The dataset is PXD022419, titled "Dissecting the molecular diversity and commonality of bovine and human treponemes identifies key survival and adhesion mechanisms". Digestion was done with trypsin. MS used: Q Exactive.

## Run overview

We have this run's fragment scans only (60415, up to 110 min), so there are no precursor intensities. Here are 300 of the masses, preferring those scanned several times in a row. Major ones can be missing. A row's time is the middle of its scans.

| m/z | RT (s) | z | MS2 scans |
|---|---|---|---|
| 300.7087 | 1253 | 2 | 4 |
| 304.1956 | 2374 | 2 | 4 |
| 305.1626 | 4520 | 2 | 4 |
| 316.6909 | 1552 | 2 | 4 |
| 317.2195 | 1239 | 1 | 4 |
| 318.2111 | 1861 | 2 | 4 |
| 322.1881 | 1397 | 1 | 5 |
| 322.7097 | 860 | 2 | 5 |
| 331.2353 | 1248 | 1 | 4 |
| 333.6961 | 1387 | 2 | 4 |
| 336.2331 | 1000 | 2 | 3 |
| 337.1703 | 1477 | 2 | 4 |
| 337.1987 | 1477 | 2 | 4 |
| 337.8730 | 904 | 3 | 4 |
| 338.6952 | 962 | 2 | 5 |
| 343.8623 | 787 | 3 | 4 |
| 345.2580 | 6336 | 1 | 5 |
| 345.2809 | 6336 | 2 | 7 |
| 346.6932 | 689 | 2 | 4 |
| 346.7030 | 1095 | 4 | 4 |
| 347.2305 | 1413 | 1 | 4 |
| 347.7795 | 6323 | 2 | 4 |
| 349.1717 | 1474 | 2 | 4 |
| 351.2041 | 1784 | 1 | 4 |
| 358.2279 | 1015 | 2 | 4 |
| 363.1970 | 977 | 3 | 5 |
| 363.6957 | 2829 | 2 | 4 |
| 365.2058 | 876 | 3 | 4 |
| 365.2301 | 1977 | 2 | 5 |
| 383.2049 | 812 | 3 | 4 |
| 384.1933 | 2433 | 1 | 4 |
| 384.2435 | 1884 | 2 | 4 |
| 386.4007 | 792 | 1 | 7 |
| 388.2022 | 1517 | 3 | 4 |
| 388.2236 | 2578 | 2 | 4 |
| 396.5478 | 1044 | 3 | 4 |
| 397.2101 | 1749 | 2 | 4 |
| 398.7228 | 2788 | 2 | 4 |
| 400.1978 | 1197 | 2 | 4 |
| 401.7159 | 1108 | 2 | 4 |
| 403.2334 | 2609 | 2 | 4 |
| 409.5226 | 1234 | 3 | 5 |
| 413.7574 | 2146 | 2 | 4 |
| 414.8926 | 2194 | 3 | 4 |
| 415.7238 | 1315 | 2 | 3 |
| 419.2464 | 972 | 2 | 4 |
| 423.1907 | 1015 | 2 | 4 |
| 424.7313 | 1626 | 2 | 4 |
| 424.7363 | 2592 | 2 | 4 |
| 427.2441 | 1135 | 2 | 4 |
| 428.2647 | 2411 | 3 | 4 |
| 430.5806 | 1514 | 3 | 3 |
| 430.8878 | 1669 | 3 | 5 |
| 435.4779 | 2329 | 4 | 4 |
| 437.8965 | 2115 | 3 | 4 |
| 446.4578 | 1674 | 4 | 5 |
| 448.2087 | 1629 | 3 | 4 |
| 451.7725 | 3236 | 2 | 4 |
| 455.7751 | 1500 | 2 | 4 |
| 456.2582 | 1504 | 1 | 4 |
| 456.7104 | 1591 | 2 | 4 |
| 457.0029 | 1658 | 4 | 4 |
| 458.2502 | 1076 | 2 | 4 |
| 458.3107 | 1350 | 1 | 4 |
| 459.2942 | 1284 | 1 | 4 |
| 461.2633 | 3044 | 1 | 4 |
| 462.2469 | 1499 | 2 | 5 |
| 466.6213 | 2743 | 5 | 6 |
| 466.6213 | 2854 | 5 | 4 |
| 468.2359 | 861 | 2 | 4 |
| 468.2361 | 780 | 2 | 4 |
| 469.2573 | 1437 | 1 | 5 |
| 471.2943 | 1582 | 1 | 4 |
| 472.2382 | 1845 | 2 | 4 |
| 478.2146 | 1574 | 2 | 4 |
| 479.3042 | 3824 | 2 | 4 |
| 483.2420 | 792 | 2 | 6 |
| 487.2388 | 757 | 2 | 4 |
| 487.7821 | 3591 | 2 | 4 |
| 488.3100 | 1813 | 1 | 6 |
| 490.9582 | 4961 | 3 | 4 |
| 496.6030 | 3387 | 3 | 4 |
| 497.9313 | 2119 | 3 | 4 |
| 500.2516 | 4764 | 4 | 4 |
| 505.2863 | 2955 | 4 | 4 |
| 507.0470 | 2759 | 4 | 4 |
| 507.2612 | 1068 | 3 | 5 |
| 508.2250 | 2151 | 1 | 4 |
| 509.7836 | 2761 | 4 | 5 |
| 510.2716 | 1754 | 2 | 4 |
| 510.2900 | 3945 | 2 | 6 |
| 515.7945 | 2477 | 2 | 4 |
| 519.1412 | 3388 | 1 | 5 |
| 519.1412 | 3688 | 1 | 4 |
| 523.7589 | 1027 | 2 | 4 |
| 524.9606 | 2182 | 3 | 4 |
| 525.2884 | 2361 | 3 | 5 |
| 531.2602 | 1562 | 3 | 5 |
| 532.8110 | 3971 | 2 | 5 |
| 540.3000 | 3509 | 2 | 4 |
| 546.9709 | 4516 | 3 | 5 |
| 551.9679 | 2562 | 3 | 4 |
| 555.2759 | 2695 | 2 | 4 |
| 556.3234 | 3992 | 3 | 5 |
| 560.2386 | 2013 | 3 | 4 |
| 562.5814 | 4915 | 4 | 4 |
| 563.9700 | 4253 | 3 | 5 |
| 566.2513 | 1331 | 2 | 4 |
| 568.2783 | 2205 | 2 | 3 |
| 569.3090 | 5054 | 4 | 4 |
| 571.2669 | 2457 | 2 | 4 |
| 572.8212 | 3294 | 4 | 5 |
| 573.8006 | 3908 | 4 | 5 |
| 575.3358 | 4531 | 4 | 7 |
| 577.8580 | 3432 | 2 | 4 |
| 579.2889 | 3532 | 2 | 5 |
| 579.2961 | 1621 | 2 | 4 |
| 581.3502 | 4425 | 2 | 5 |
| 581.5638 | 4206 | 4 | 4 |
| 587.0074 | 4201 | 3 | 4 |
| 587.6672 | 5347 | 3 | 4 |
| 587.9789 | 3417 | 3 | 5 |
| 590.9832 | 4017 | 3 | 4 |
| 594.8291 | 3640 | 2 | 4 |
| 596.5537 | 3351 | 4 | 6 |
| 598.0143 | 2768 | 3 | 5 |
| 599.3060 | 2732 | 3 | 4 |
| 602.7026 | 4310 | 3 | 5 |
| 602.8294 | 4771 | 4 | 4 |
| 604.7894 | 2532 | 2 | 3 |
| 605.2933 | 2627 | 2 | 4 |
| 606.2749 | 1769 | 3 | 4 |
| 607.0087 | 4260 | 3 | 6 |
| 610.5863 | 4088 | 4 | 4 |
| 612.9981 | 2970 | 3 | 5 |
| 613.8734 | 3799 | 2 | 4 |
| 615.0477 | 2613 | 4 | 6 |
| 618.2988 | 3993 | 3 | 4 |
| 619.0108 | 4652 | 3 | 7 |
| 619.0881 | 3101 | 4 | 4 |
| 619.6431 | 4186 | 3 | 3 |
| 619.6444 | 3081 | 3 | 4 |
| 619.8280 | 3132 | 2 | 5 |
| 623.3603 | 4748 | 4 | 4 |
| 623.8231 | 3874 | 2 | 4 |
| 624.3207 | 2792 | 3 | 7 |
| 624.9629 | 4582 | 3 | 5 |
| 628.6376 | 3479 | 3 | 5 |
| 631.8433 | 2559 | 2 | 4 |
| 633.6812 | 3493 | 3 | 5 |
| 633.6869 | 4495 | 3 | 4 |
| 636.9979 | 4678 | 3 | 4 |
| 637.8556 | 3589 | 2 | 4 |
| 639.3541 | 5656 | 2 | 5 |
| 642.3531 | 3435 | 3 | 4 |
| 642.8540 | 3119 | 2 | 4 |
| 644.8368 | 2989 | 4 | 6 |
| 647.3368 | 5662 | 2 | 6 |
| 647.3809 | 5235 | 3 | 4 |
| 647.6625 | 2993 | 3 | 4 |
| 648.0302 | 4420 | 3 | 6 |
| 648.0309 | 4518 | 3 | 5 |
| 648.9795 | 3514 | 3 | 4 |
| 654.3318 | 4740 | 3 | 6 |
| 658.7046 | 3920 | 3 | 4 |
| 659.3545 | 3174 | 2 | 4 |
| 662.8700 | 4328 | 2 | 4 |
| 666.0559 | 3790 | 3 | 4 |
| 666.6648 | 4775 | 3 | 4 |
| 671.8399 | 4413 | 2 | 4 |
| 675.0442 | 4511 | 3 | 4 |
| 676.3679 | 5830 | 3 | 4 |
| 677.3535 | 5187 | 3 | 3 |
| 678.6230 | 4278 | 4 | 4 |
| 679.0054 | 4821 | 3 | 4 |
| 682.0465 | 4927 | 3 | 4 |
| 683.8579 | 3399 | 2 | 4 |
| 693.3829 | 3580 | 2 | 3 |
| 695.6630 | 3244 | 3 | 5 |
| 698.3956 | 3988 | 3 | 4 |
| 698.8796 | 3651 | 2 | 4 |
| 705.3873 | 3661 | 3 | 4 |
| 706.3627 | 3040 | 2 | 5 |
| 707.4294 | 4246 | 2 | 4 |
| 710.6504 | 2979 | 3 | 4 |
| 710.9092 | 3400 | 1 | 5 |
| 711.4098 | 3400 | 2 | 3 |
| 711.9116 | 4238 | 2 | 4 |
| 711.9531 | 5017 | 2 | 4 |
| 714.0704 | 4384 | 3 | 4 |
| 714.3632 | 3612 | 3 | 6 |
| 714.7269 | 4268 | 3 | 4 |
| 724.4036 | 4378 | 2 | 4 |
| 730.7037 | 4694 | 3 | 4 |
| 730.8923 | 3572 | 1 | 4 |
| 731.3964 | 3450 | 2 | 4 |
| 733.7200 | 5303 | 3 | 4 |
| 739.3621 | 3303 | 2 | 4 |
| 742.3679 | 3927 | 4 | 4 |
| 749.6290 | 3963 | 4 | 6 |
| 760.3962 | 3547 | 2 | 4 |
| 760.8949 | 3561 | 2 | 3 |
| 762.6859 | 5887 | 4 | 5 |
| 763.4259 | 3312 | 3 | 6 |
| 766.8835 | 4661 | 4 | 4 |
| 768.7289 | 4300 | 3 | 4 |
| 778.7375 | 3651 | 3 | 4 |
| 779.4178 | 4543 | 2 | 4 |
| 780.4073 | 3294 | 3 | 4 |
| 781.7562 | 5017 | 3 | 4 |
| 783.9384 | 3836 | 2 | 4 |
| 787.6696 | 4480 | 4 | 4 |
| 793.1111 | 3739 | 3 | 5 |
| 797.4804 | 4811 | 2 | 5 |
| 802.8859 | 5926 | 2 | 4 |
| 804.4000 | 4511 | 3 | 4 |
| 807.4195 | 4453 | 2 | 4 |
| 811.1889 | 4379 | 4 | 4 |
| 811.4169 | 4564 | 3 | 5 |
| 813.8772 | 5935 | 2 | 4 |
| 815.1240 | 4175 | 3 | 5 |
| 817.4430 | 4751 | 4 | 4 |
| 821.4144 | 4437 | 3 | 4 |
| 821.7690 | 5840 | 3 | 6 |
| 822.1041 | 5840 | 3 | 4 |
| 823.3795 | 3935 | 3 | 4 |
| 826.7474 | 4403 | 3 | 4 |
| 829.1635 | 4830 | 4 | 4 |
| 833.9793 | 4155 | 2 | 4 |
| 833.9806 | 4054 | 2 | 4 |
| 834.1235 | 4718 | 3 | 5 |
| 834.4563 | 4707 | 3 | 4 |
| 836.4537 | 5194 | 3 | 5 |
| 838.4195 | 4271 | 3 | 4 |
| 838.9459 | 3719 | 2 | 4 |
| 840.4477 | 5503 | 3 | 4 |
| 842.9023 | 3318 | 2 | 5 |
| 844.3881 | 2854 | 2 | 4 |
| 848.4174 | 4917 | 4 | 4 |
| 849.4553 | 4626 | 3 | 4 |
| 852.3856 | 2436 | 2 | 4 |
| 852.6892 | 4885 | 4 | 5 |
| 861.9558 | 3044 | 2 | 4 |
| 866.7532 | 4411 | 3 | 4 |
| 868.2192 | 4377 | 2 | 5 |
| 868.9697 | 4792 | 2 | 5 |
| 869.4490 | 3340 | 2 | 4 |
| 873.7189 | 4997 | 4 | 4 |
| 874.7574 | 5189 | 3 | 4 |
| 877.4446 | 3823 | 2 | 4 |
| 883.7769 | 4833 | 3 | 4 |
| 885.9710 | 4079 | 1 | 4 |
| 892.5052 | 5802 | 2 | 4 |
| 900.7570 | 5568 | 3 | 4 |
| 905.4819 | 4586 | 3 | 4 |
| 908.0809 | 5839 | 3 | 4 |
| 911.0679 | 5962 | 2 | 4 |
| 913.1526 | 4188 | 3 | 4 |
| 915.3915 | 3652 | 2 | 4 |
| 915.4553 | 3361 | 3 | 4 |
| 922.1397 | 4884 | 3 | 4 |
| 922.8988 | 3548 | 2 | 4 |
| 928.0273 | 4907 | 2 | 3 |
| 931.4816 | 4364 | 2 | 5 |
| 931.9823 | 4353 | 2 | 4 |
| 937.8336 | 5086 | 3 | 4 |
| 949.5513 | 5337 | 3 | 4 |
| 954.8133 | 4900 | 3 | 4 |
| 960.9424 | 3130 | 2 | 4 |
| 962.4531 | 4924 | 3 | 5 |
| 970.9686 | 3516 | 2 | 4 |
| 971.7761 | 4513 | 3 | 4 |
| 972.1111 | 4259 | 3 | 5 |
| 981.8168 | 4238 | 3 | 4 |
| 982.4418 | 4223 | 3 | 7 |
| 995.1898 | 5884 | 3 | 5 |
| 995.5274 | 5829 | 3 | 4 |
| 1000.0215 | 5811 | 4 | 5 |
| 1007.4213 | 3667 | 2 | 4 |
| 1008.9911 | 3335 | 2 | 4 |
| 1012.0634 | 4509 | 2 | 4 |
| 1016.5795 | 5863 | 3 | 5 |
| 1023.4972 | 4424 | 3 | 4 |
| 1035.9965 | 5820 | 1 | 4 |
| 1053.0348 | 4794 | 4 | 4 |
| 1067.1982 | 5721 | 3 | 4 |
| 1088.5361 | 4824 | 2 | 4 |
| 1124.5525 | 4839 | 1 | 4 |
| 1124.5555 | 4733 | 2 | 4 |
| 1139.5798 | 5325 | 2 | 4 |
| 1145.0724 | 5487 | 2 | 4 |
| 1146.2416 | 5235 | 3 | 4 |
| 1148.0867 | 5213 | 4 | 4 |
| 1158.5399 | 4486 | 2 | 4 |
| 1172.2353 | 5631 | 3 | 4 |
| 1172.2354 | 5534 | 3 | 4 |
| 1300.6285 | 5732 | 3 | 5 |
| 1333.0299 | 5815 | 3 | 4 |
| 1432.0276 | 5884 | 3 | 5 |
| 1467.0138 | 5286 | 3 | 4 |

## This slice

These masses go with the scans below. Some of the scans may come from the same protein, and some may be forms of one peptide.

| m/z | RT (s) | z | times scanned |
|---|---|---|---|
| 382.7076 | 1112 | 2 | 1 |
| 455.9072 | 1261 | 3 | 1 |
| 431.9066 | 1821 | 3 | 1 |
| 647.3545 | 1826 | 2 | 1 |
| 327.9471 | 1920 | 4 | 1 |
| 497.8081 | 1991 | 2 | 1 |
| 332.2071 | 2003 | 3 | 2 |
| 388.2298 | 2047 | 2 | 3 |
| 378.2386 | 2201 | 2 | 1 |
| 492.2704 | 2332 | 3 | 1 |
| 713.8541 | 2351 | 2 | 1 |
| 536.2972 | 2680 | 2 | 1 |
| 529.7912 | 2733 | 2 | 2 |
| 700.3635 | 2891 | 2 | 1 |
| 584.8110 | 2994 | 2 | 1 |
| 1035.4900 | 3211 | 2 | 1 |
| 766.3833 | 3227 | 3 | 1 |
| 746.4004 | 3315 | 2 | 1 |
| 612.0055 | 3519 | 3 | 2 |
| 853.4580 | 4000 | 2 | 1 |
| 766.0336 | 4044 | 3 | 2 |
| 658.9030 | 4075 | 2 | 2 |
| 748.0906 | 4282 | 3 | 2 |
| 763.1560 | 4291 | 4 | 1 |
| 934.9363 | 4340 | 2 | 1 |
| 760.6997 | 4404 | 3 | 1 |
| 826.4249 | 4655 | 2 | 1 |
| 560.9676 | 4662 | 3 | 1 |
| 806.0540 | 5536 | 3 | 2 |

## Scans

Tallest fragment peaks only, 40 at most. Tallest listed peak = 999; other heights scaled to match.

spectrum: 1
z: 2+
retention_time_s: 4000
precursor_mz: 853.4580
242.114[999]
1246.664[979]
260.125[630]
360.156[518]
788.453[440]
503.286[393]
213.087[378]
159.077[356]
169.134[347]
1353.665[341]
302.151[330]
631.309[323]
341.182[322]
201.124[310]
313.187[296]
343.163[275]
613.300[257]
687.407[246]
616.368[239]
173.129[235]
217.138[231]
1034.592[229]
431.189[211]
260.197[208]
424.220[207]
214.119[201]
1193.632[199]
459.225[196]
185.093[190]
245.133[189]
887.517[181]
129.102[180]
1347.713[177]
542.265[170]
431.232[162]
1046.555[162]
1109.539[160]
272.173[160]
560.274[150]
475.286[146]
Marked peaks:
mz,ion
129.102,y1-18
159.077,b2
173.129,internal TV-28
185.093,internal PD-28
201.124,internal TV
213.087,internal PD
242.114,b3-18
260.125,b3
260.197,y2
341.182,b4-18
360.156,internal PDF
459.225,internal PDFV
503.286,y4
560.274,internal PDFVT
616.368,y5
631.309,internal PDFVTA
687.407,y6
788.453,y7
887.517,y8
1034.592,y9
1246.664,y11
1347.713,y12
Likeliest peptide: TGTVTPDFVTAINELK, almost certain
Protein: Large ribosomal subunit protein uL1 (rplA, A0A0B7GTZ5, Treponema phagedenis)

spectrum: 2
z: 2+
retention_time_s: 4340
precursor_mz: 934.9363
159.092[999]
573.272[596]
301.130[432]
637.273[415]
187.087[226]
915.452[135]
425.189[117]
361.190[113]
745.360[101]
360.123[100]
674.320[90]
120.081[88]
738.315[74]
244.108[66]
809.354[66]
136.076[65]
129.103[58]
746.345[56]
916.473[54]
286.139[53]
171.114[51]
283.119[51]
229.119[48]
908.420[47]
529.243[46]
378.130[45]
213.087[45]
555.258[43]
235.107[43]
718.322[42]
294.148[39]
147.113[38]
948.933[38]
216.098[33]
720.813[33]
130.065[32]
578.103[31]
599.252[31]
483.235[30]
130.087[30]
Marked peaks:
mz,ion
120.081,Imm-F
129.103,y1-18
130.087,y1-17
147.113,y1
159.092,Imm-W
171.114,internal VA
213.087,internal PD
229.119,internal LD
244.108,internal GW
283.119,b3-18
286.139,internal DVA
294.148,y2
301.130,b3
361.190,y3-64
378.130,internal DFD
425.189,y3
529.243,b5
573.272,y5-64
637.273,y5
674.320,y6-64
738.315,y6
745.360,y7-64
809.354,y7
908.420,y8
Likeliest peptide: GGWLDFDVAVATPDMM[+15.9949]K, highly likely; or GGWLDFDVAVATPDM[+15.9949]MK, less likely
Same sequence; the site is what is uncertain.
Protein: Large ribosomal subunit protein uL1 (rplA, A0A0B7GTZ5, Treponema phagedenis)

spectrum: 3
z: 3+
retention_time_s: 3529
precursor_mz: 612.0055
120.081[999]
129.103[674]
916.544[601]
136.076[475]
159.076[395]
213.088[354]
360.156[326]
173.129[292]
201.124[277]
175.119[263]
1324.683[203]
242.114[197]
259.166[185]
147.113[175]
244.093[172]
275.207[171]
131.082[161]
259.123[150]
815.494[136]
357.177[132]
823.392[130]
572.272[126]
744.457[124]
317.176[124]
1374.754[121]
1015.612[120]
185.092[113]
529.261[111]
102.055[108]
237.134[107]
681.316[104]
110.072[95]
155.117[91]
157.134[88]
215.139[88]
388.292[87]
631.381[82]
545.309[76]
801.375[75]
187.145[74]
Relative to scan 1, this peptide measures about 128.09 Da heavier. Recurring here: scan 1's b2. Moved by the same mass: that scan's y2 to 388.292 (y3 here), y4 to 631.381 (y5 here), y5 to 744.457 (y6 here), y6 to 815.494 (y7 here), y7 to 916.544 (y8 here).
Marked peaks:
mz,ion
102.055,Imm-E
120.081,Imm-F
129.103,y1-18
131.082,a2
147.113,y1
159.076,b2
173.129,internal TV-28
185.092,internal PD-28
201.124,internal TV
213.088,internal PD
242.114,b3-18
244.093,internal NE
259.166,y4^2
275.207,y2
357.177,internal INE
360.156,internal PDF
388.292,y3
631.381,y5
744.457,y6
801.375,b8-18
815.494,y7
916.544,y8
1015.612,y9
1374.754,y12
Likeliest peptide: TGTVTPDFVTAINELKK, almost certain
Protein: Large ribosomal subunit protein uL1 (rplA, A0A0B7GTZ5, Treponema phagedenis)

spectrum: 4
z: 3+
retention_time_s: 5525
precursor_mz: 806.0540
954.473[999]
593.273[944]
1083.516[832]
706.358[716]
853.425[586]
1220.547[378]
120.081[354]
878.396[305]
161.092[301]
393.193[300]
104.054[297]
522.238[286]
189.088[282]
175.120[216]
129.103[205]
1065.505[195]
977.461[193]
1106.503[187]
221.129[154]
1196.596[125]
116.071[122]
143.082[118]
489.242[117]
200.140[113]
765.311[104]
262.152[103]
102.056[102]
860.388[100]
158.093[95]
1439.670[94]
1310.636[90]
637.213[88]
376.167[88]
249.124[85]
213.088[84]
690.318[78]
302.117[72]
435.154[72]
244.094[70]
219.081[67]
Marked peaks:
mz,ion
102.056,Imm-E
104.054,Imm-M
120.081,Imm-F
158.093,y1-17
161.092,a2
175.120,y1
189.088,b2
219.081,internal SM
221.129,internal TF-28
244.094,internal EN
249.124,internal TF
262.152,y2
302.117,b3-18
376.167,y3-17
393.193,y3
435.154,b4
522.238,y4
593.273,y5
637.213,b6
706.358,y6
765.311,b7
853.425,y7
860.388,b8-18
878.396,b8
954.473,y8
977.461,b9
1065.505,y9-18
1083.516,y9
1106.503,b10
1196.596,y10
1220.547,b11
1310.636,y11
1439.670,y12
Likeliest peptide: TSMDSDKIVENIETFLAEMSR, almost certain
Protein: Large ribosomal subunit protein uL1 (rplA, A0A0B7GTZ5, Treponema phagedenis)

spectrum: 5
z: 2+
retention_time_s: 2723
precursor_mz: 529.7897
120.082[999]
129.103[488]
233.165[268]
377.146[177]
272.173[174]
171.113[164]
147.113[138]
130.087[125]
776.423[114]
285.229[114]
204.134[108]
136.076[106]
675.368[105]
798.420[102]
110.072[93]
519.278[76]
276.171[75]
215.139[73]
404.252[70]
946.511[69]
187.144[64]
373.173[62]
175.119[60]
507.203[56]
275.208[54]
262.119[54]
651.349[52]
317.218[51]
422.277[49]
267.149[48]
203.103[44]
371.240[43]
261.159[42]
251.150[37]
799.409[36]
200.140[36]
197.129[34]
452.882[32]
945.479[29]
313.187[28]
Marked peaks:
mz,ion
120.082,Imm-F
129.103,y1-18
130.087,y1-17
147.113,y1
233.165,a2
261.159,b2
262.119,internal FN
275.208,y2
276.171,internal FK
377.146,internal FND
422.277,y3
651.349,y5
798.420,y6
945.479,y7
Likeliest peptide: LFFNDFKK, almost certain
Protein: DUF5723 domain-containing protein (TPHV1_60064, A0A0B7H2A9, Treponema phagedenis)
Probably mixed in: LGLTGVDSIGK/2 at m/z 530.31, with b2 171.113, y2 204.134, y3 317.218, y4 404.252, y5 519.278, y7 675.368

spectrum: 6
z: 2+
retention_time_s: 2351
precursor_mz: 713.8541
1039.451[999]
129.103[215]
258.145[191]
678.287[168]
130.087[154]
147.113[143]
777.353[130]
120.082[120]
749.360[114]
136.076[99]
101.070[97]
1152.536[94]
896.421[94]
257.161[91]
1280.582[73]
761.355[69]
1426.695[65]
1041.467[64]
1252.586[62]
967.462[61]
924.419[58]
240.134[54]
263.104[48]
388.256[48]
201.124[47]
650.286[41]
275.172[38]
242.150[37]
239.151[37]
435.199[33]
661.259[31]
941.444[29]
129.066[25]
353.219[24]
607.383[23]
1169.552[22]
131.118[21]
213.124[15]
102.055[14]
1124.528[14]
Marked peaks:
mz,ion
101.070,Imm-Q
102.055,Imm-E
120.082,Imm-F
129.103,y1-18
130.087,y1-17
136.076,Imm-Y
147.113,y1
242.150,internal LQ
257.161,y2-18
258.145,y2-17
263.104,internal FD
275.172,y2
388.256,y3
435.199,b3
650.286,a5
661.259,b5-17
678.287,b5
749.360,a6
777.353,b6
924.419,b7
1039.451,b8
1152.536,b9
1280.582,b10
1426.695,prec
Likeliest peptide: YDRNEVFDLQK, almost certain
Protein: Large ribosomal subunit protein uL1 (rplA, A0A0B7GTZ5, Treponema phagedenis)

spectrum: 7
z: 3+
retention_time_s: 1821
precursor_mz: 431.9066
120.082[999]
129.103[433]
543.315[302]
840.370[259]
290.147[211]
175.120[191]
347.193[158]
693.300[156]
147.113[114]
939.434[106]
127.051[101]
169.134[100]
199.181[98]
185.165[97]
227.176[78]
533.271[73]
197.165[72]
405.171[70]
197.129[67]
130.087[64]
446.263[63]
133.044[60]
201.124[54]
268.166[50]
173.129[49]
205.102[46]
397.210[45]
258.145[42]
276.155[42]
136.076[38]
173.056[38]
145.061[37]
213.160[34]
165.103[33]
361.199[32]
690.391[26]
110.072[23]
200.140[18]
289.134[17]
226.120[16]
Marked peaks:
mz,ion
120.082,Imm-F
133.044,Imm-C(cam)
169.134,b3-18^2
175.120,y1
185.165,internal LV-28
199.181,internal IL-28
213.160,internal LV
227.176,internal IL
289.134,internal C[+57.0215]K
290.147,y2
405.171,y3
533.271,y4
693.300,y5
840.370,y6
939.434,y7
Likeliest peptide: KILVFC[+57.0215]KDDR, almost certain
Protein: Large ribosomal subunit protein uL1 (rplA, A0A0B7GTZ5, Treponema phagedenis)

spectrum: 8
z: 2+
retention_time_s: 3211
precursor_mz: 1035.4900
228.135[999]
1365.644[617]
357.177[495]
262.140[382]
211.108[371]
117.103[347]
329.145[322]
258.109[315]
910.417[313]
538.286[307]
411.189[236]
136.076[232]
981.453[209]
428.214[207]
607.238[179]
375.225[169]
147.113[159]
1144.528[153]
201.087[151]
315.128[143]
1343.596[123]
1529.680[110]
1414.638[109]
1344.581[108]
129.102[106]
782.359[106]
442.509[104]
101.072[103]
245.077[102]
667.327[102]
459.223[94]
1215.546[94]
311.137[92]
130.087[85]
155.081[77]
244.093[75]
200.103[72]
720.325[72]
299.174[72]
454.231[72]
Marked peaks:
mz,ion
101.072,Imm-Q
129.102,y1-18
130.087,y1-17
136.076,Imm-Y
147.113,y1
200.103,internal AGA
201.087,internal EA
211.108,b2-17
228.135,b2
244.093,internal DAG
245.077,internal DE
258.109,internal QE
262.140,y2
311.137,internal QEA-18
315.128,internal DAGA
329.145,internal QEA
357.177,b3
375.225,y3
411.189,b4-17
428.214,b4
538.286,y4
667.327,y5
782.359,y6
910.417,y8
981.453,y9
1144.528,y10
1215.546,y11
1343.596,y13
1414.638,y14
1529.680,y15
Likeliest peptide: VQEALDAGAAYAGADEYIDK, almost certain
Protein: Large ribosomal subunit protein uL1 (rplA, A0A0B7GTZ5, Treponema phagedenis)

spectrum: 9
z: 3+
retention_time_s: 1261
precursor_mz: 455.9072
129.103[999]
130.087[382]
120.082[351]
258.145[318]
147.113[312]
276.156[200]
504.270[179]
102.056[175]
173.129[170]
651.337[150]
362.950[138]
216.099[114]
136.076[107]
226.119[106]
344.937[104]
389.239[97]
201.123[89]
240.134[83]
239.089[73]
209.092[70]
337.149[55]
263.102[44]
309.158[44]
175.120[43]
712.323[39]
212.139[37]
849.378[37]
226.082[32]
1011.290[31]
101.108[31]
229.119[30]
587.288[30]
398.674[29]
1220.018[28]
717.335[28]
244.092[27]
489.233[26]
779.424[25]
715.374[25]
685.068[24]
Marked peaks:
mz,ion
101.108,a1
102.056,Imm-E
120.082,Imm-F
129.103,y1-18
130.087,y1-17
147.113,y1
201.123,internal DI-28
212.139,b2-18
216.099,internal TN
226.082,internal NE-18
229.119,internal DI
244.092,internal NE
258.145,y2-18
263.102,internal FD
276.156,y2
389.239,y3
489.233,b8^2
504.270,y4
587.288,b5
651.337,y5
715.374,b6
779.424,y6
Likeliest peptide: KTNENKFDIEK, almost certain
Protein: DUF5723 domain-containing protein (TPHV1_60064, A0A0B7H2A9, Treponema phagedenis)

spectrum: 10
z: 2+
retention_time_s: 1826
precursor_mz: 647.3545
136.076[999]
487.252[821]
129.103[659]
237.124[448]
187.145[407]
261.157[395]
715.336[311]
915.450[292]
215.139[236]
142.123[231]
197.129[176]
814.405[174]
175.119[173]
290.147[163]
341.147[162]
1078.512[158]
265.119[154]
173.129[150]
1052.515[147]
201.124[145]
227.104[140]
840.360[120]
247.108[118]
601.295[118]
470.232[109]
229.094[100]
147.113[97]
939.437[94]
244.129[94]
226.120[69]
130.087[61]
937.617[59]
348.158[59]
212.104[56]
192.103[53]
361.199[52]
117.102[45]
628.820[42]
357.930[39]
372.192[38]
The same neutral mass as scan 7, in a different charge state and at about the same time. The peaks in common include scan 7's y1, y2, y6 and y7.
Marked peaks:
mz,ion
175.119,y1
290.147,y2
840.360,y6
939.437,y7
1052.515,y8
Likeliest peptide: KILVFC[+57.0215]KDDR, highly likely
Protein: Large ribosomal subunit protein uL1 (rplA, A0A0B7GTZ5, Treponema phagedenis)
Probably mixed in: ITYTVNNPENK/2 at m/z 646.83, with y1 147.113, b2 215.139, y2 261.157, y4 487.252, y5 601.295, y6 715.336, y7 814.405, y8 915.450, y9 1078.512

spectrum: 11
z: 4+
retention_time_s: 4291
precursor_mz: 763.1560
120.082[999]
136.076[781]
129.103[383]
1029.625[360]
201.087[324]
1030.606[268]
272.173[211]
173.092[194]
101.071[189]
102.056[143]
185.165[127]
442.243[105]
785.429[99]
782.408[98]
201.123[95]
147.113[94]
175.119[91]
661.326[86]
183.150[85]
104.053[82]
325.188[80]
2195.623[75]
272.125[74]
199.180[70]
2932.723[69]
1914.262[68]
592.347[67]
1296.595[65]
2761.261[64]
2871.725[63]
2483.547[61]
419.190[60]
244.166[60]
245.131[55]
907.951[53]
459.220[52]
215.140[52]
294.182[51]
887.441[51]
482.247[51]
Marked peaks:
mz,ion
101.071,Imm-Q
102.056,Imm-E
120.082,Imm-F
129.103,y1-18
136.076,Imm-Y
147.113,y1
173.092,a2
201.087,b2
201.123,internal LS
215.140,internal LT
244.166,y2
272.125,b3
325.188,internal PIN
419.190,internal FGVD
592.347,y5
782.408,b8
Likeliest peptide: AEAPLTQAYFGVDLSDQTLPINLGYKPK, highly likely
Protein: DUF5723 domain-containing protein (TPHV1_60064, A0A0B7H2A9, Treponema phagedenis)

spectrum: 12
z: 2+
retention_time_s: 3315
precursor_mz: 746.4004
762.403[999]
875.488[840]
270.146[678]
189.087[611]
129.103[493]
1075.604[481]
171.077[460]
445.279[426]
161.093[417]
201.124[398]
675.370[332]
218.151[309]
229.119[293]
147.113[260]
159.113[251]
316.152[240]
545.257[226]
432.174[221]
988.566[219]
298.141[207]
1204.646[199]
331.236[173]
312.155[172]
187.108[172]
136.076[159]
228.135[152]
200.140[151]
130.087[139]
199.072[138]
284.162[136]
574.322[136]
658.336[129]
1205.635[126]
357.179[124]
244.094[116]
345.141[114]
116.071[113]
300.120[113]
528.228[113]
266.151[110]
Marked peaks:
mz,ion
129.103,y1-18
130.087,y1-17
147.113,y1
159.113,internal SV-28
161.093,a2
171.077,b2-18
187.108,internal SV
189.087,b2
200.140,y2-18
201.124,y2-17
218.151,y2
228.135,internal NL
229.119,internal VE
244.094,internal EN
270.146,b3-18
298.141,internal SVE-18
316.152,internal SVE
331.236,y3
345.141,internal TEN
357.179,internal ENL
432.174,internal STEN
445.279,y4
574.322,y5
675.370,y6
762.403,y7
875.488,y8
988.566,y9
1075.604,y10
1204.646,y11
Likeliest peptide: TSVESLLSTENLAK, almost certain
Protein: DUF5723 domain-containing protein (TPHV1_60064, A0A0B7H2A9, Treponema phagedenis)

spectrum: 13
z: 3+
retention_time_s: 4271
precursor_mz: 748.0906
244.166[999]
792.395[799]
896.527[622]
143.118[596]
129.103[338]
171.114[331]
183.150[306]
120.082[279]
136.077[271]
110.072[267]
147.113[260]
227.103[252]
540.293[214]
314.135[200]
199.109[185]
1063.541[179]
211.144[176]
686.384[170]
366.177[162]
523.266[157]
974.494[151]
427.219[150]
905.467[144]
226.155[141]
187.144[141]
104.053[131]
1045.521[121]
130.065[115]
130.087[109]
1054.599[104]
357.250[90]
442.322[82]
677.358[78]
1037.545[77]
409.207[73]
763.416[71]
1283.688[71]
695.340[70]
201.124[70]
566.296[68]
Marked peaks:
mz,ion
110.072,Imm-H
129.103,y1-18
130.087,y1-17
143.118,a2
147.113,y1
171.114,b2
183.150,internal IP-28
199.109,internal PE-28
201.124,internal SI
211.144,internal IP
226.155,y2-18
227.103,internal PE
244.166,y2
314.135,internal PES
357.250,y3
366.177,internal LHD
427.219,internal IPES
677.358,internal PESILH
686.384,y7
896.527,y9
1054.599,y11
Likeliest peptide: GLIPESILHDISAPIGNASLPK, highly likely
Protein: DUF5723 domain-containing protein (TPHV1_60064, A0A0B7H2A9, Treponema phagedenis)

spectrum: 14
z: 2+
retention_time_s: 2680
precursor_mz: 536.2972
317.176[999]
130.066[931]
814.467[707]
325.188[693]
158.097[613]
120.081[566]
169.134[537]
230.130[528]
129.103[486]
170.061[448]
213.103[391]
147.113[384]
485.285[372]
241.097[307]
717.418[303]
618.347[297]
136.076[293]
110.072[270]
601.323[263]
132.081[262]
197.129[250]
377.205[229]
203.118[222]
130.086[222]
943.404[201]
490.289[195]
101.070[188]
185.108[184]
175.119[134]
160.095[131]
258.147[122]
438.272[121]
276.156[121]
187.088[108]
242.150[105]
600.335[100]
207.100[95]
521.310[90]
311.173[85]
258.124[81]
Marked peaks:
mz,ion
101.070,Imm-Q
129.103,y1-18
130.086,y1-17
147.113,y1
230.130,a2
258.124,b2
258.147,y2-18
276.156,y2
325.188,internal PVQ
377.205,y3
438.272,internal PVQL
490.289,y4
600.335,y5-18
601.323,y5-17
618.347,y5
717.418,y6
814.467,y7
Likeliest peptide: WAPVQLTEK, almost certain
Protein: DUF5723 domain-containing protein (TPHV1_60064, A0A0B7H2A9, Treponema phagedenis)

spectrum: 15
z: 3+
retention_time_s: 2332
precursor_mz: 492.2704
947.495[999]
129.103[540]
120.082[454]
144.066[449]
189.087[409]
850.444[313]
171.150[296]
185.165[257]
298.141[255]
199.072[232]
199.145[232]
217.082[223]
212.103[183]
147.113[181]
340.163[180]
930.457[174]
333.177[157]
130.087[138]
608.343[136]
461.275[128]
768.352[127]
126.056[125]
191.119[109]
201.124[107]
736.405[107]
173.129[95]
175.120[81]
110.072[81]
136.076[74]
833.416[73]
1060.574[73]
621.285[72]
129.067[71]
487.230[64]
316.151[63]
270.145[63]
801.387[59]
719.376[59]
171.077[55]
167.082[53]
Marked peaks:
mz,ion
120.082,Imm-F
129.103,y1-18
130.087,y1-17
147.113,y1
171.150,internal VV-28
173.129,internal TV-28
189.087,a2
199.072,b2-18
199.145,internal VV
201.124,internal TV
212.103,internal PN
217.082,b2
298.141,b3-18
316.151,b3
333.177,y3
340.163,internal PNQ
461.275,y4
487.230,internal PNQF
608.343,y5
719.376,y6-17
736.405,y6
833.416,y7-17
850.444,y7
947.495,y8
1060.574,y9
Likeliest peptide: DTVVLPNQFKGEK, almost certain
Protein: Large ribosomal subunit protein uL1 (rplA, A0A0B7GTZ5, Treponema phagedenis)

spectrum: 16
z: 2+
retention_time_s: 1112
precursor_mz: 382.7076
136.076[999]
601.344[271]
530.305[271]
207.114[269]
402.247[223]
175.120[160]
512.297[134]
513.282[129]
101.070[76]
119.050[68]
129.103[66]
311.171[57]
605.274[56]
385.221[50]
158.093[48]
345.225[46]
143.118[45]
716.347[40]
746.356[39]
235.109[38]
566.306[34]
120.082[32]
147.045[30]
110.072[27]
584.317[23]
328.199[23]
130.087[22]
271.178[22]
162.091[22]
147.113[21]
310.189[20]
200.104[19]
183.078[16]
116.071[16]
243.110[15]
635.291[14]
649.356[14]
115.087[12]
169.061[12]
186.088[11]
Marked peaks:
mz,ion
101.070,Imm-Q
136.076,Imm-Y
158.093,y1-17
175.120,y1
186.088,internal QG
200.104,internal AQ
207.114,a2
235.109,b2
243.110,internal QGG
271.178,y2-17
328.199,y3-17
345.225,y3
385.221,y4-17
402.247,y4
513.282,y5-17
530.305,y5
584.317,y6-17
601.344,y6
Likeliest peptide: YAQGGIR, almost certain
Protein: DUF5723 domain-containing protein (TPHV1_60064, A0A0B7H2A9, Treponema phagedenis)

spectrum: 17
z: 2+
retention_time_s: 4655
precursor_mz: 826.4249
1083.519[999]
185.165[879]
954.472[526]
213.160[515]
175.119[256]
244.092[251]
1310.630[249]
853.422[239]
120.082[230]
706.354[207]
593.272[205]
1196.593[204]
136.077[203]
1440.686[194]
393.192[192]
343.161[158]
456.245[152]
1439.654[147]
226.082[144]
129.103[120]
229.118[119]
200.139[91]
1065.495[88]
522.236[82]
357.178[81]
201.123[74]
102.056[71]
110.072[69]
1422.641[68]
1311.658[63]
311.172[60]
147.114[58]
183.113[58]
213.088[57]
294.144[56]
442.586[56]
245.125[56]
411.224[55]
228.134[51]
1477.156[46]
Compared with scan 4, this peptide measures about 764.30 Da lighter. Recurring here: that scan's y4, y5, y6, y7, y8, y9, y10 and y11. Shifted by that mass: that scan's b9 to 213.160 (b2 here), b11 to 456.245 (b4 here).
Marked peaks:
mz,ion
102.056,Imm-E
120.082,Imm-F
175.119,y1
185.165,a2
200.139,internal NI-28
201.123,internal VE-28
213.160,b2
226.082,internal EN-18
228.134,internal NI
229.118,internal VE
244.092,internal EN
245.125,y2-17
343.161,internal VEN
357.178,internal ENI
393.192,y3
456.245,b4
522.236,y4
593.272,y5
706.354,y6
853.422,y7
954.472,y8
1065.495,y9-18
1083.519,y9
1196.593,y10
1310.630,y11
1422.641,y12-17
Likeliest peptide: IVENIETFLAEMSR, almost certain
Protein: Large ribosomal subunit protein uL1 (rplA, A0A0B7GTZ5, Treponema phagedenis)

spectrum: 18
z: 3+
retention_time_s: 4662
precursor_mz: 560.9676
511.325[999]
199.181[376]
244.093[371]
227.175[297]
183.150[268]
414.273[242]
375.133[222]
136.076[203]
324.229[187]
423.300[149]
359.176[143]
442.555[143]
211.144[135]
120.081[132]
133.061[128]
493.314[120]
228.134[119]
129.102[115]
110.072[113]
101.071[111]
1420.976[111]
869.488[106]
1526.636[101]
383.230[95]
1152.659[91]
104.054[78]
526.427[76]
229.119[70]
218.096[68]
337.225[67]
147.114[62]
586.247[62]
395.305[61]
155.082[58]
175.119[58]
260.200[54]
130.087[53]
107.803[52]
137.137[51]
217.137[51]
Marked peaks:
mz,ion
101.071,Imm-Q
104.054,Imm-M
129.102,y1-18
130.087,y1-17
147.114,y1
244.093,b2
260.200,y2
359.176,internal MLN
375.133,b3
414.273,y4
511.325,y5
869.488,y8
Likeliest peptide: DQMLNPLNMLPPGLK, almost certain
Protein: DUF5723 domain-containing protein (TPHV1_60064, A0A0B7H2A9, Treponema phagedenis)

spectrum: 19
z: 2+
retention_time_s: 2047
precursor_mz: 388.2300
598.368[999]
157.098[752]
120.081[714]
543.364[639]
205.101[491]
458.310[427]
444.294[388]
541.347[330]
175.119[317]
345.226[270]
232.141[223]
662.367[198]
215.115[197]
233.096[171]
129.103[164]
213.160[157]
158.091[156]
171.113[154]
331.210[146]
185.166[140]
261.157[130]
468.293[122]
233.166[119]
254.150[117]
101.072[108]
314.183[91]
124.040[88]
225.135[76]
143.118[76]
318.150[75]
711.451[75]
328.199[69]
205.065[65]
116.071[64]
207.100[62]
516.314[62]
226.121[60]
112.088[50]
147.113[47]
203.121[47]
Marked peaks:
mz,ion
112.088,Imm-R-17
143.118,a2
158.091,y1-17
171.113,b2
175.119,y1
215.115,y2-17
232.141,y2
254.150,b3-64
318.150,b3
328.199,y3-17
345.226,y3
458.310,y4
541.347,y5-64
598.368,y6-64
662.367,y6
Likeliest peptide: LGM[+15.9949]ILGR, almost certain
Protein: Large ribosomal subunit protein uL1 (rplA, A0A0B7GTZ5, Treponema phagedenis)

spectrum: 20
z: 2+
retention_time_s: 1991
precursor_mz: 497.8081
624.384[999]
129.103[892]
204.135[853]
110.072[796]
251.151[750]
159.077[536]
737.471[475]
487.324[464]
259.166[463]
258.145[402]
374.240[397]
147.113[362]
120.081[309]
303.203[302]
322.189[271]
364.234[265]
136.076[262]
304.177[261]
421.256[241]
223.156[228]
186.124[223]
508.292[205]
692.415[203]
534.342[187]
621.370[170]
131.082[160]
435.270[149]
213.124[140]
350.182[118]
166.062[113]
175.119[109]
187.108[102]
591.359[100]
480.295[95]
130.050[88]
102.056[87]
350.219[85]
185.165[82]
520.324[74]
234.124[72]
Marked peaks:
mz,ion
110.072,Imm-H
129.103,y1-18
131.082,a2
147.113,y1
159.077,b2
186.124,y2-18
187.108,y2-17
204.135,y2
223.156,internal IH-28
251.151,internal IH
258.145,b3
303.203,y3
322.189,internal HLA
350.219,internal VIH
364.234,internal IHL
374.240,y4
421.256,internal HLAV
435.270,internal IHLA
480.295,a5
487.324,y5
508.292,b5
621.370,b6
624.384,y6
692.415,b7
737.471,y7
Likeliest peptide: TGVIHLAVGK, almost certain
Protein: Large ribosomal subunit protein uL1 (rplA, A0A0B7GTZ5, Treponema phagedenis)

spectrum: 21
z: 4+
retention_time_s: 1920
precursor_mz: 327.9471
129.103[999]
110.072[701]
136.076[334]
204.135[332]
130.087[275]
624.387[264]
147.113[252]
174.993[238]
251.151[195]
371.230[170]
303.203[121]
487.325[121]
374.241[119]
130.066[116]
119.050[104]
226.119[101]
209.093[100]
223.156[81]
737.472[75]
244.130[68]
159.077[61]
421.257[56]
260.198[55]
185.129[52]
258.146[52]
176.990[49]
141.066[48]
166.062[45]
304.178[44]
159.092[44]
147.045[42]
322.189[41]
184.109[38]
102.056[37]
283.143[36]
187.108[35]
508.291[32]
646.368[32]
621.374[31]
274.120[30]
Against scan 20, this peptide measures about 314.16 Da heavier. Shared peaks include that scan's y1, y2, y3, y4, y5, y6 and y7.
Marked peaks:
mz,ion
110.072,Imm-H
129.103,y1-18
130.087,y1-17
147.113,y1
159.077,a2
185.129,internal LA
187.108,y2-17
204.135,y2
223.156,internal IH-28
244.130,internal DK
251.151,internal IH
258.146,internal TGV
303.203,y3
322.189,internal HLA
371.230,internal TGVI
374.241,y4
421.257,internal HLAV
487.325,y5
624.387,y6
737.472,y7
Likeliest peptide: ADKTGVIHLAVGK, almost certain
Protein: Large ribosomal subunit protein uL1 (rplA, A0A0B7GTZ5, Treponema phagedenis)

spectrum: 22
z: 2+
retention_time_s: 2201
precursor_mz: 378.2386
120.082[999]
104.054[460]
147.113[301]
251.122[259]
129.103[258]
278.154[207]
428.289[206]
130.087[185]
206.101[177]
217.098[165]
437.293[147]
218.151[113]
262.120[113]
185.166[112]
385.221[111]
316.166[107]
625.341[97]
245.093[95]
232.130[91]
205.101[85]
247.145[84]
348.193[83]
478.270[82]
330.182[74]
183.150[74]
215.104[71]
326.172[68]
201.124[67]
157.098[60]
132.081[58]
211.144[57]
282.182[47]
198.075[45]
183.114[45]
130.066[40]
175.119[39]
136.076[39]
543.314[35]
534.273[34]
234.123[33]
Marked peaks:
mz,ion
129.103,y1-18
130.087,y1-17
147.113,y1
185.166,a2
201.124,y2-17
218.151,y2
428.289,y4
543.314,y5
Likeliest peptide: VLDPLAK, almost certain
Protein: DUF5723 domain-containing protein (TPHV1_60064, A0A0B7H2A9, Treponema phagedenis)

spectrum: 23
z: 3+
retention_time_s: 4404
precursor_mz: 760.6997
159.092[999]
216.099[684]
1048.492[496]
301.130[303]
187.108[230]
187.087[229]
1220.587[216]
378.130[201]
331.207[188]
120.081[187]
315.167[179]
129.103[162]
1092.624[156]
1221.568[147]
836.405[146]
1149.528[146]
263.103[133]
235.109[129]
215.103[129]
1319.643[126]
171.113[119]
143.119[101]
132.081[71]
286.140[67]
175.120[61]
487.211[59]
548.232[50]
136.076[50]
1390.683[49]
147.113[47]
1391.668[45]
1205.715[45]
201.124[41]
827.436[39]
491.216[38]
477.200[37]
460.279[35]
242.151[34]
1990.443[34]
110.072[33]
Against scan 2, this peptide measures about 411.22 Da heavier. Shared peaks include scan 2's b3. Shifted by that mass: scan 2's y3 to 836.405 (y7 here), y5 to 1048.492 (y9 here), y6 to 1149.528 (y10 here), y7 to 1220.587 (y11 here), y8 to 1319.643 (y12 here).
Marked peaks:
mz,ion
120.081,Imm-F
143.119,internal VA-28
159.092,Imm-W
171.113,internal VA
175.120,y1
187.108,internal DV-28
215.103,internal DV
235.109,internal DF-28
242.151,internal AVA
263.103,internal DF
286.140,internal DVA
301.130,b3
331.207,y3
378.130,internal DFD
477.200,internal DFDV
491.216,internal LDFD
836.405,y7
1048.492,y9
1149.528,y10
1220.587,y11
1319.643,y12
1390.683,y13
Likeliest peptide: GGWLDFDVAVATPDMMKDVGR, highly likely
Protein: Large ribosomal subunit protein uL1 (rplA, A0A0B7GTZ5, Treponema phagedenis)
Probably mixed in: TNVLGTFTLLEIAK/2 at m/z 760.44, with y1 147.113, b2 216.099, b3 315.167, y4 460.279, y10 1092.624, y11 1205.715

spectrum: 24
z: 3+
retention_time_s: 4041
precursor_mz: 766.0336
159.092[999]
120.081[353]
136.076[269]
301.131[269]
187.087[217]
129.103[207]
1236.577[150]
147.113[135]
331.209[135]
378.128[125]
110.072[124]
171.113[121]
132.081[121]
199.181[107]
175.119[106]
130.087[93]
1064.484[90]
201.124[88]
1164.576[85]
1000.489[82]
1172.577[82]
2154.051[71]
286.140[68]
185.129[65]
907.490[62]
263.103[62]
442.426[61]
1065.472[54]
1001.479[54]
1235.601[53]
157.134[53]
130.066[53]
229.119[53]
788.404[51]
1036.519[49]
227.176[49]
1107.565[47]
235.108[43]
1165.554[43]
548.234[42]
Marked peaks:
mz,ion
120.081,Imm-F
159.092,Imm-W
171.113,internal VA
175.119,y1
201.124,internal LD-28
229.119,internal LD
235.108,internal DF-28
263.103,internal DF
286.140,internal DVA
301.131,b3
331.209,y3
378.128,internal DFD
1000.489,y9-64
1064.484,y9
1165.554,y10
1172.577,y11-64
1236.577,y11
Likeliest peptide: GGWLDFDVAVATPDMM[+15.9949]KDVGR, about even; or GGWLDFDVAVATPDM[+15.9949]MKDVGR, about even
Same sequence; the site is what is uncertain.
Protein: Large ribosomal subunit protein uL1 (rplA, A0A0B7GTZ5, Treponema phagedenis)

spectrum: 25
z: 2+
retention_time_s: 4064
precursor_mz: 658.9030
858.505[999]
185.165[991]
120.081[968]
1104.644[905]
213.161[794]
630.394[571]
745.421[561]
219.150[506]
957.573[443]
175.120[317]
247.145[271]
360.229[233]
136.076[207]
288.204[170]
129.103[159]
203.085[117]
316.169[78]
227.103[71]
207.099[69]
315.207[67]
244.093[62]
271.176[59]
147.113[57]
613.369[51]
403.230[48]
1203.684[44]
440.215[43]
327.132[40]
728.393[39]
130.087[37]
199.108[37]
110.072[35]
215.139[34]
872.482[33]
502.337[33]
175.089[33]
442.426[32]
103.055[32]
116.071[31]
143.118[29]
Marked peaks:
mz,ion
120.081,Imm-F
175.120,y1
185.165,a2
213.161,b2
215.139,internal TL
219.150,internal VF-28
244.093,internal DQ
247.145,internal VF
271.176,y2-17
288.204,y2
360.229,b3
502.337,y4
613.369,y5-17
630.394,y5
728.393,y6-17
745.421,y6
858.505,y7
957.573,y8
1104.644,y9
Likeliest peptide: IVFVIDQTLLR, almost certain
Protein: DUF5723 domain-containing protein (TPHV1_60064, A0A0B7H2A9, Treponema phagedenis)

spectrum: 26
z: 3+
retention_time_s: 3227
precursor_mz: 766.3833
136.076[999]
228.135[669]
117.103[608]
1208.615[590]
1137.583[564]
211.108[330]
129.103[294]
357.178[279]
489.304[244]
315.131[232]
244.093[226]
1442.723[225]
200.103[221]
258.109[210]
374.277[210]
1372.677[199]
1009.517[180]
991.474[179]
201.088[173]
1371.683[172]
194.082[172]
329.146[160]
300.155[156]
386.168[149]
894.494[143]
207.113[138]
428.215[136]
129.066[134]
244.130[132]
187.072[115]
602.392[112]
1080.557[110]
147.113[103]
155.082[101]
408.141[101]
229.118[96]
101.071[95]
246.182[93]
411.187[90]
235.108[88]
Against scan 8, the neutral mass is about 227.16 Da heavier. Shared peaks include that scan's b2, b3, b4 and y1. Shifted by that mass: that scan's y2 to 489.304 (y4 here), y3 to 602.392 (y5 here), y5 to 894.494 (y7 here), y6 to 1009.517 (y8 here), y8 to 1137.583 (y10 here).
Marked peaks:
mz,ion
101.071,Imm-Q
129.066,internal AG
129.103,y1-18
136.076,Imm-Y
147.113,y1
187.072,internal DA
200.103,internal AGA
201.088,internal EA
207.113,internal AY-28
211.108,b2-17
228.135,b2
229.118,internal LD
235.108,internal AY
244.093,internal DAG
244.130,internal DK
246.182,y2
258.109,internal QE
300.155,internal ALD
315.131,internal DAGA
329.146,internal QEA
357.178,b3
374.277,y3
408.141,internal DEY
411.187,b4-17
428.215,b4
489.304,y4
602.392,y5
894.494,y7
1009.517,y8
1080.557,y9
1137.583,y10
1208.615,y11
1371.683,y12
1372.677,y12+i
1442.723,y13
Likeliest peptide: VQEALDAGAAYAGADEYIDKVK, almost certain
Protein: Large ribosomal subunit protein uL1 (rplA, A0A0B7GTZ5, Treponema phagedenis)

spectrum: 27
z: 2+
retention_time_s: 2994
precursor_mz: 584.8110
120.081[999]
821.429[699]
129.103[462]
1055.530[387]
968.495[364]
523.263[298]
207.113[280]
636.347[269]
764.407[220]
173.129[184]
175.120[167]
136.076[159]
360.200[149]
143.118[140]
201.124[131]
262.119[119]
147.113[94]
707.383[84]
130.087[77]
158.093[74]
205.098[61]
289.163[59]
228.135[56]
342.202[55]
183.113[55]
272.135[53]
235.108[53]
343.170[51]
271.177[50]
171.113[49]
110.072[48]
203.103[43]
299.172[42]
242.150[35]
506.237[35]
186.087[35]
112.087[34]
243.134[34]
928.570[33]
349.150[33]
Marked peaks:
mz,ion
112.087,Imm-R-17
120.081,Imm-F
136.076,Imm-Y
158.093,y1-17
173.129,a2
175.120,y1
183.113,b2-18
186.087,internal GGA
201.124,b2
205.098,internal FG
207.113,internal SF-28
235.108,internal SF
242.150,internal GAL
262.119,internal FGG
272.135,y3-17
289.163,y3
299.172,internal GGAL
343.170,y4-17
349.150,internal SFGG
360.200,y4
506.237,y5-17
523.263,y5
636.347,y6
707.383,y7
764.407,y8
821.429,y9
968.495,y10
1055.530,y11
Likeliest peptide: ISFGGALYAGGR, almost certain
Protein: DUF5723 domain-containing protein (TPHV1_60064, A0A0B7H2A9, Treponema phagedenis)

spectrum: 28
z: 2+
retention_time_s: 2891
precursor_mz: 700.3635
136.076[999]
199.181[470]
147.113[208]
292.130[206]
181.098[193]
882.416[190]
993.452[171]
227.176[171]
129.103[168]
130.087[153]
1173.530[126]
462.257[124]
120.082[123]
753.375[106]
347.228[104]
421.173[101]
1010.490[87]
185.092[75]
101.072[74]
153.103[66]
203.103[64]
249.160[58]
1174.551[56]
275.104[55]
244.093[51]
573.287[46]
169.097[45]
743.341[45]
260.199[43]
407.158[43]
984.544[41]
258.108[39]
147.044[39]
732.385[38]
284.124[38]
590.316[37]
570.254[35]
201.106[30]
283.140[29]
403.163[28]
Marked peaks:
mz,ion
101.072,Imm-Q
129.103,y1-18
130.087,y1-17
136.076,Imm-Y
147.113,y1
199.181,a2
227.176,b2
244.093,internal QD
258.108,internal QE
260.199,y2
292.130,internal YQ
347.228,y3
403.163,internal YQE-18
407.158,internal YQD
421.173,internal YQE
462.257,y4
573.287,y5-17
590.316,y5
753.375,y6
882.416,y7
993.452,y8-17
1010.490,y8
1173.530,y9
Likeliest peptide: LLYQEYQDSLK, almost certain
Protein: DNA 3'-5' helicase (pcrA, A0A0B7GY07, Treponema phagedenis)

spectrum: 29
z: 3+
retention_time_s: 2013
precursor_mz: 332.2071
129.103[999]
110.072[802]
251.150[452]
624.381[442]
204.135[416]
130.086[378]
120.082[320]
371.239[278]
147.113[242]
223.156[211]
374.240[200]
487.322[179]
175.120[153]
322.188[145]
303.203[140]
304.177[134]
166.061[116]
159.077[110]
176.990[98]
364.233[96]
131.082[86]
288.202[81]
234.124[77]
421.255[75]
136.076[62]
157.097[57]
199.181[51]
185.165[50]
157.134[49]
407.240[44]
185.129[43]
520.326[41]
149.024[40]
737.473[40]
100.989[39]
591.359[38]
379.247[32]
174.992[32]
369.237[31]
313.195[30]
The same neutral mass as scan 20, in a different charge state and at about the same time. The peaks in common include that scan's b2, y1, y2, y3, y4, y5, y6 and y7.
Marked peaks:
mz,ion
110.072,Imm-H
129.103,y1-18
130.086,y1-17
131.082,a2
147.113,y1
157.097,internal GV
157.134,internal LA-28
159.077,b2
185.129,internal LA
204.135,y2
223.156,internal IH-28
251.150,internal IH
303.203,y3
322.188,internal HLA
364.233,internal IHL
369.237,y7^2
374.240,y4
407.240,internal GVIH
421.255,internal HLAV
487.322,y5
624.381,y6
737.473,y7
Likeliest peptide: TGVIHLAVGK, almost certain
Protein: Large ribosomal subunit protein uL1 (rplA, A0A0B7GTZ5, Treponema phagedenis)

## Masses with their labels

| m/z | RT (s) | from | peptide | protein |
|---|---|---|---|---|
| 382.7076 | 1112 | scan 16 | YAQGGIR | DUF5723 domain-containing protein (A0A0B7H2A9) |
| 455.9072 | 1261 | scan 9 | KTNENKFDIEK | DUF5723 domain-containing protein (A0A0B7H2A9) |
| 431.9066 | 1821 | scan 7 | KILVFC[+57.0215]KDDR | rplA |
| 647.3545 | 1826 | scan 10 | KILVFC[+57.0215]KDDR | rplA |
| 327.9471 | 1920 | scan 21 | ADKTGVIHLAVGK | rplA |
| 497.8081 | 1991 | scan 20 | TGVIHLAVGK | rplA |
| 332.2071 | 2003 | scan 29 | TGVIHLAVGK | rplA |
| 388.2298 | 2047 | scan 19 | LGM[+15.9949]ILGR | rplA |
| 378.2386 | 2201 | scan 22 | VLDPLAK | DUF5723 domain-containing protein (A0A0B7H2A9) |
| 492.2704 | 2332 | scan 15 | DTVVLPNQFKGEK | rplA |
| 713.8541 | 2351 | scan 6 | YDRNEVFDLQK | rplA |
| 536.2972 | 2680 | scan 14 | WAPVQLTEK | DUF5723 domain-containing protein (A0A0B7H2A9) |
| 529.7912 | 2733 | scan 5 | LFFNDFKK | DUF5723 domain-containing protein (A0A0B7H2A9) |
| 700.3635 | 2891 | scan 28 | LLYQEYQDSLK | pcrA |
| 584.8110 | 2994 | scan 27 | ISFGGALYAGGR | DUF5723 domain-containing protein (A0A0B7H2A9) |
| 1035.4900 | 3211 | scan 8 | VQEALDAGAAYAGADEYIDK | rplA |
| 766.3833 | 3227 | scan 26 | VQEALDAGAAYAGADEYIDKVK | rplA |
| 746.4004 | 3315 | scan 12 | TSVESLLSTENLAK | DUF5723 domain-containing protein (A0A0B7H2A9) |
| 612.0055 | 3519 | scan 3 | TGTVTPDFVTAINELKK | rplA |
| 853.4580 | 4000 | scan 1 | TGTVTPDFVTAINELK | rplA |
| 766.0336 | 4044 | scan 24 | GGWLDFDVAVATPDMM[+15.9949]KDVGR (site uncertain) | rplA |
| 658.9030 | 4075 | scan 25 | IVFVIDQTLLR | DUF5723 domain-containing protein (A0A0B7H2A9) |
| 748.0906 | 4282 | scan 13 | GLIPESILHDISAPIGNASLPK | DUF5723 domain-containing protein (A0A0B7H2A9) |
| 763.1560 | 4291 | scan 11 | AEAPLTQAYFGVDLSDQTLPINLGYKPK | DUF5723 domain-containing protein (A0A0B7H2A9) |
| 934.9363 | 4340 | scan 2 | GGWLDFDVAVATPDMM[+15.9949]K (site uncertain) | rplA |
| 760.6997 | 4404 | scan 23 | GGWLDFDVAVATPDMMKDVGR | rplA |
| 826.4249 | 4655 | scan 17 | IVENIETFLAEMSR | rplA |
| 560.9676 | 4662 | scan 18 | DQMLNPLNMLPPGLK | DUF5723 domain-containing protein (A0A0B7H2A9) |
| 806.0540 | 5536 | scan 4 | TSMDSDKIVENIETFLAEMSR | rplA |

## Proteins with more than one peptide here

- Scans 1, 2, 3, 4, 6, 7, 8, 10, 15, 17, 19, 20, 21, 23, 24, 26 and 29: 14 peptides of Large ribosomal subunit protein uL1 (rplA, A0A0B7GTZ5, Treponema phagedenis). These scans cover residues 14-24, 57-129, 138-154 and 161-194 of its 226 residues.
- Scans 5, 9, 11, 12, 13, 14, 16, 18, 22, 25 and 27: 11 peptides of DUF5723 domain-containing protein (TPHV1_60064, A0A0B7H2A9, Treponema phagedenis). These scans cover residues 74-93, 111-138, 239-261, 267-303, 330-336, 382-388, 486-496 and 505-515 of its 580 residues.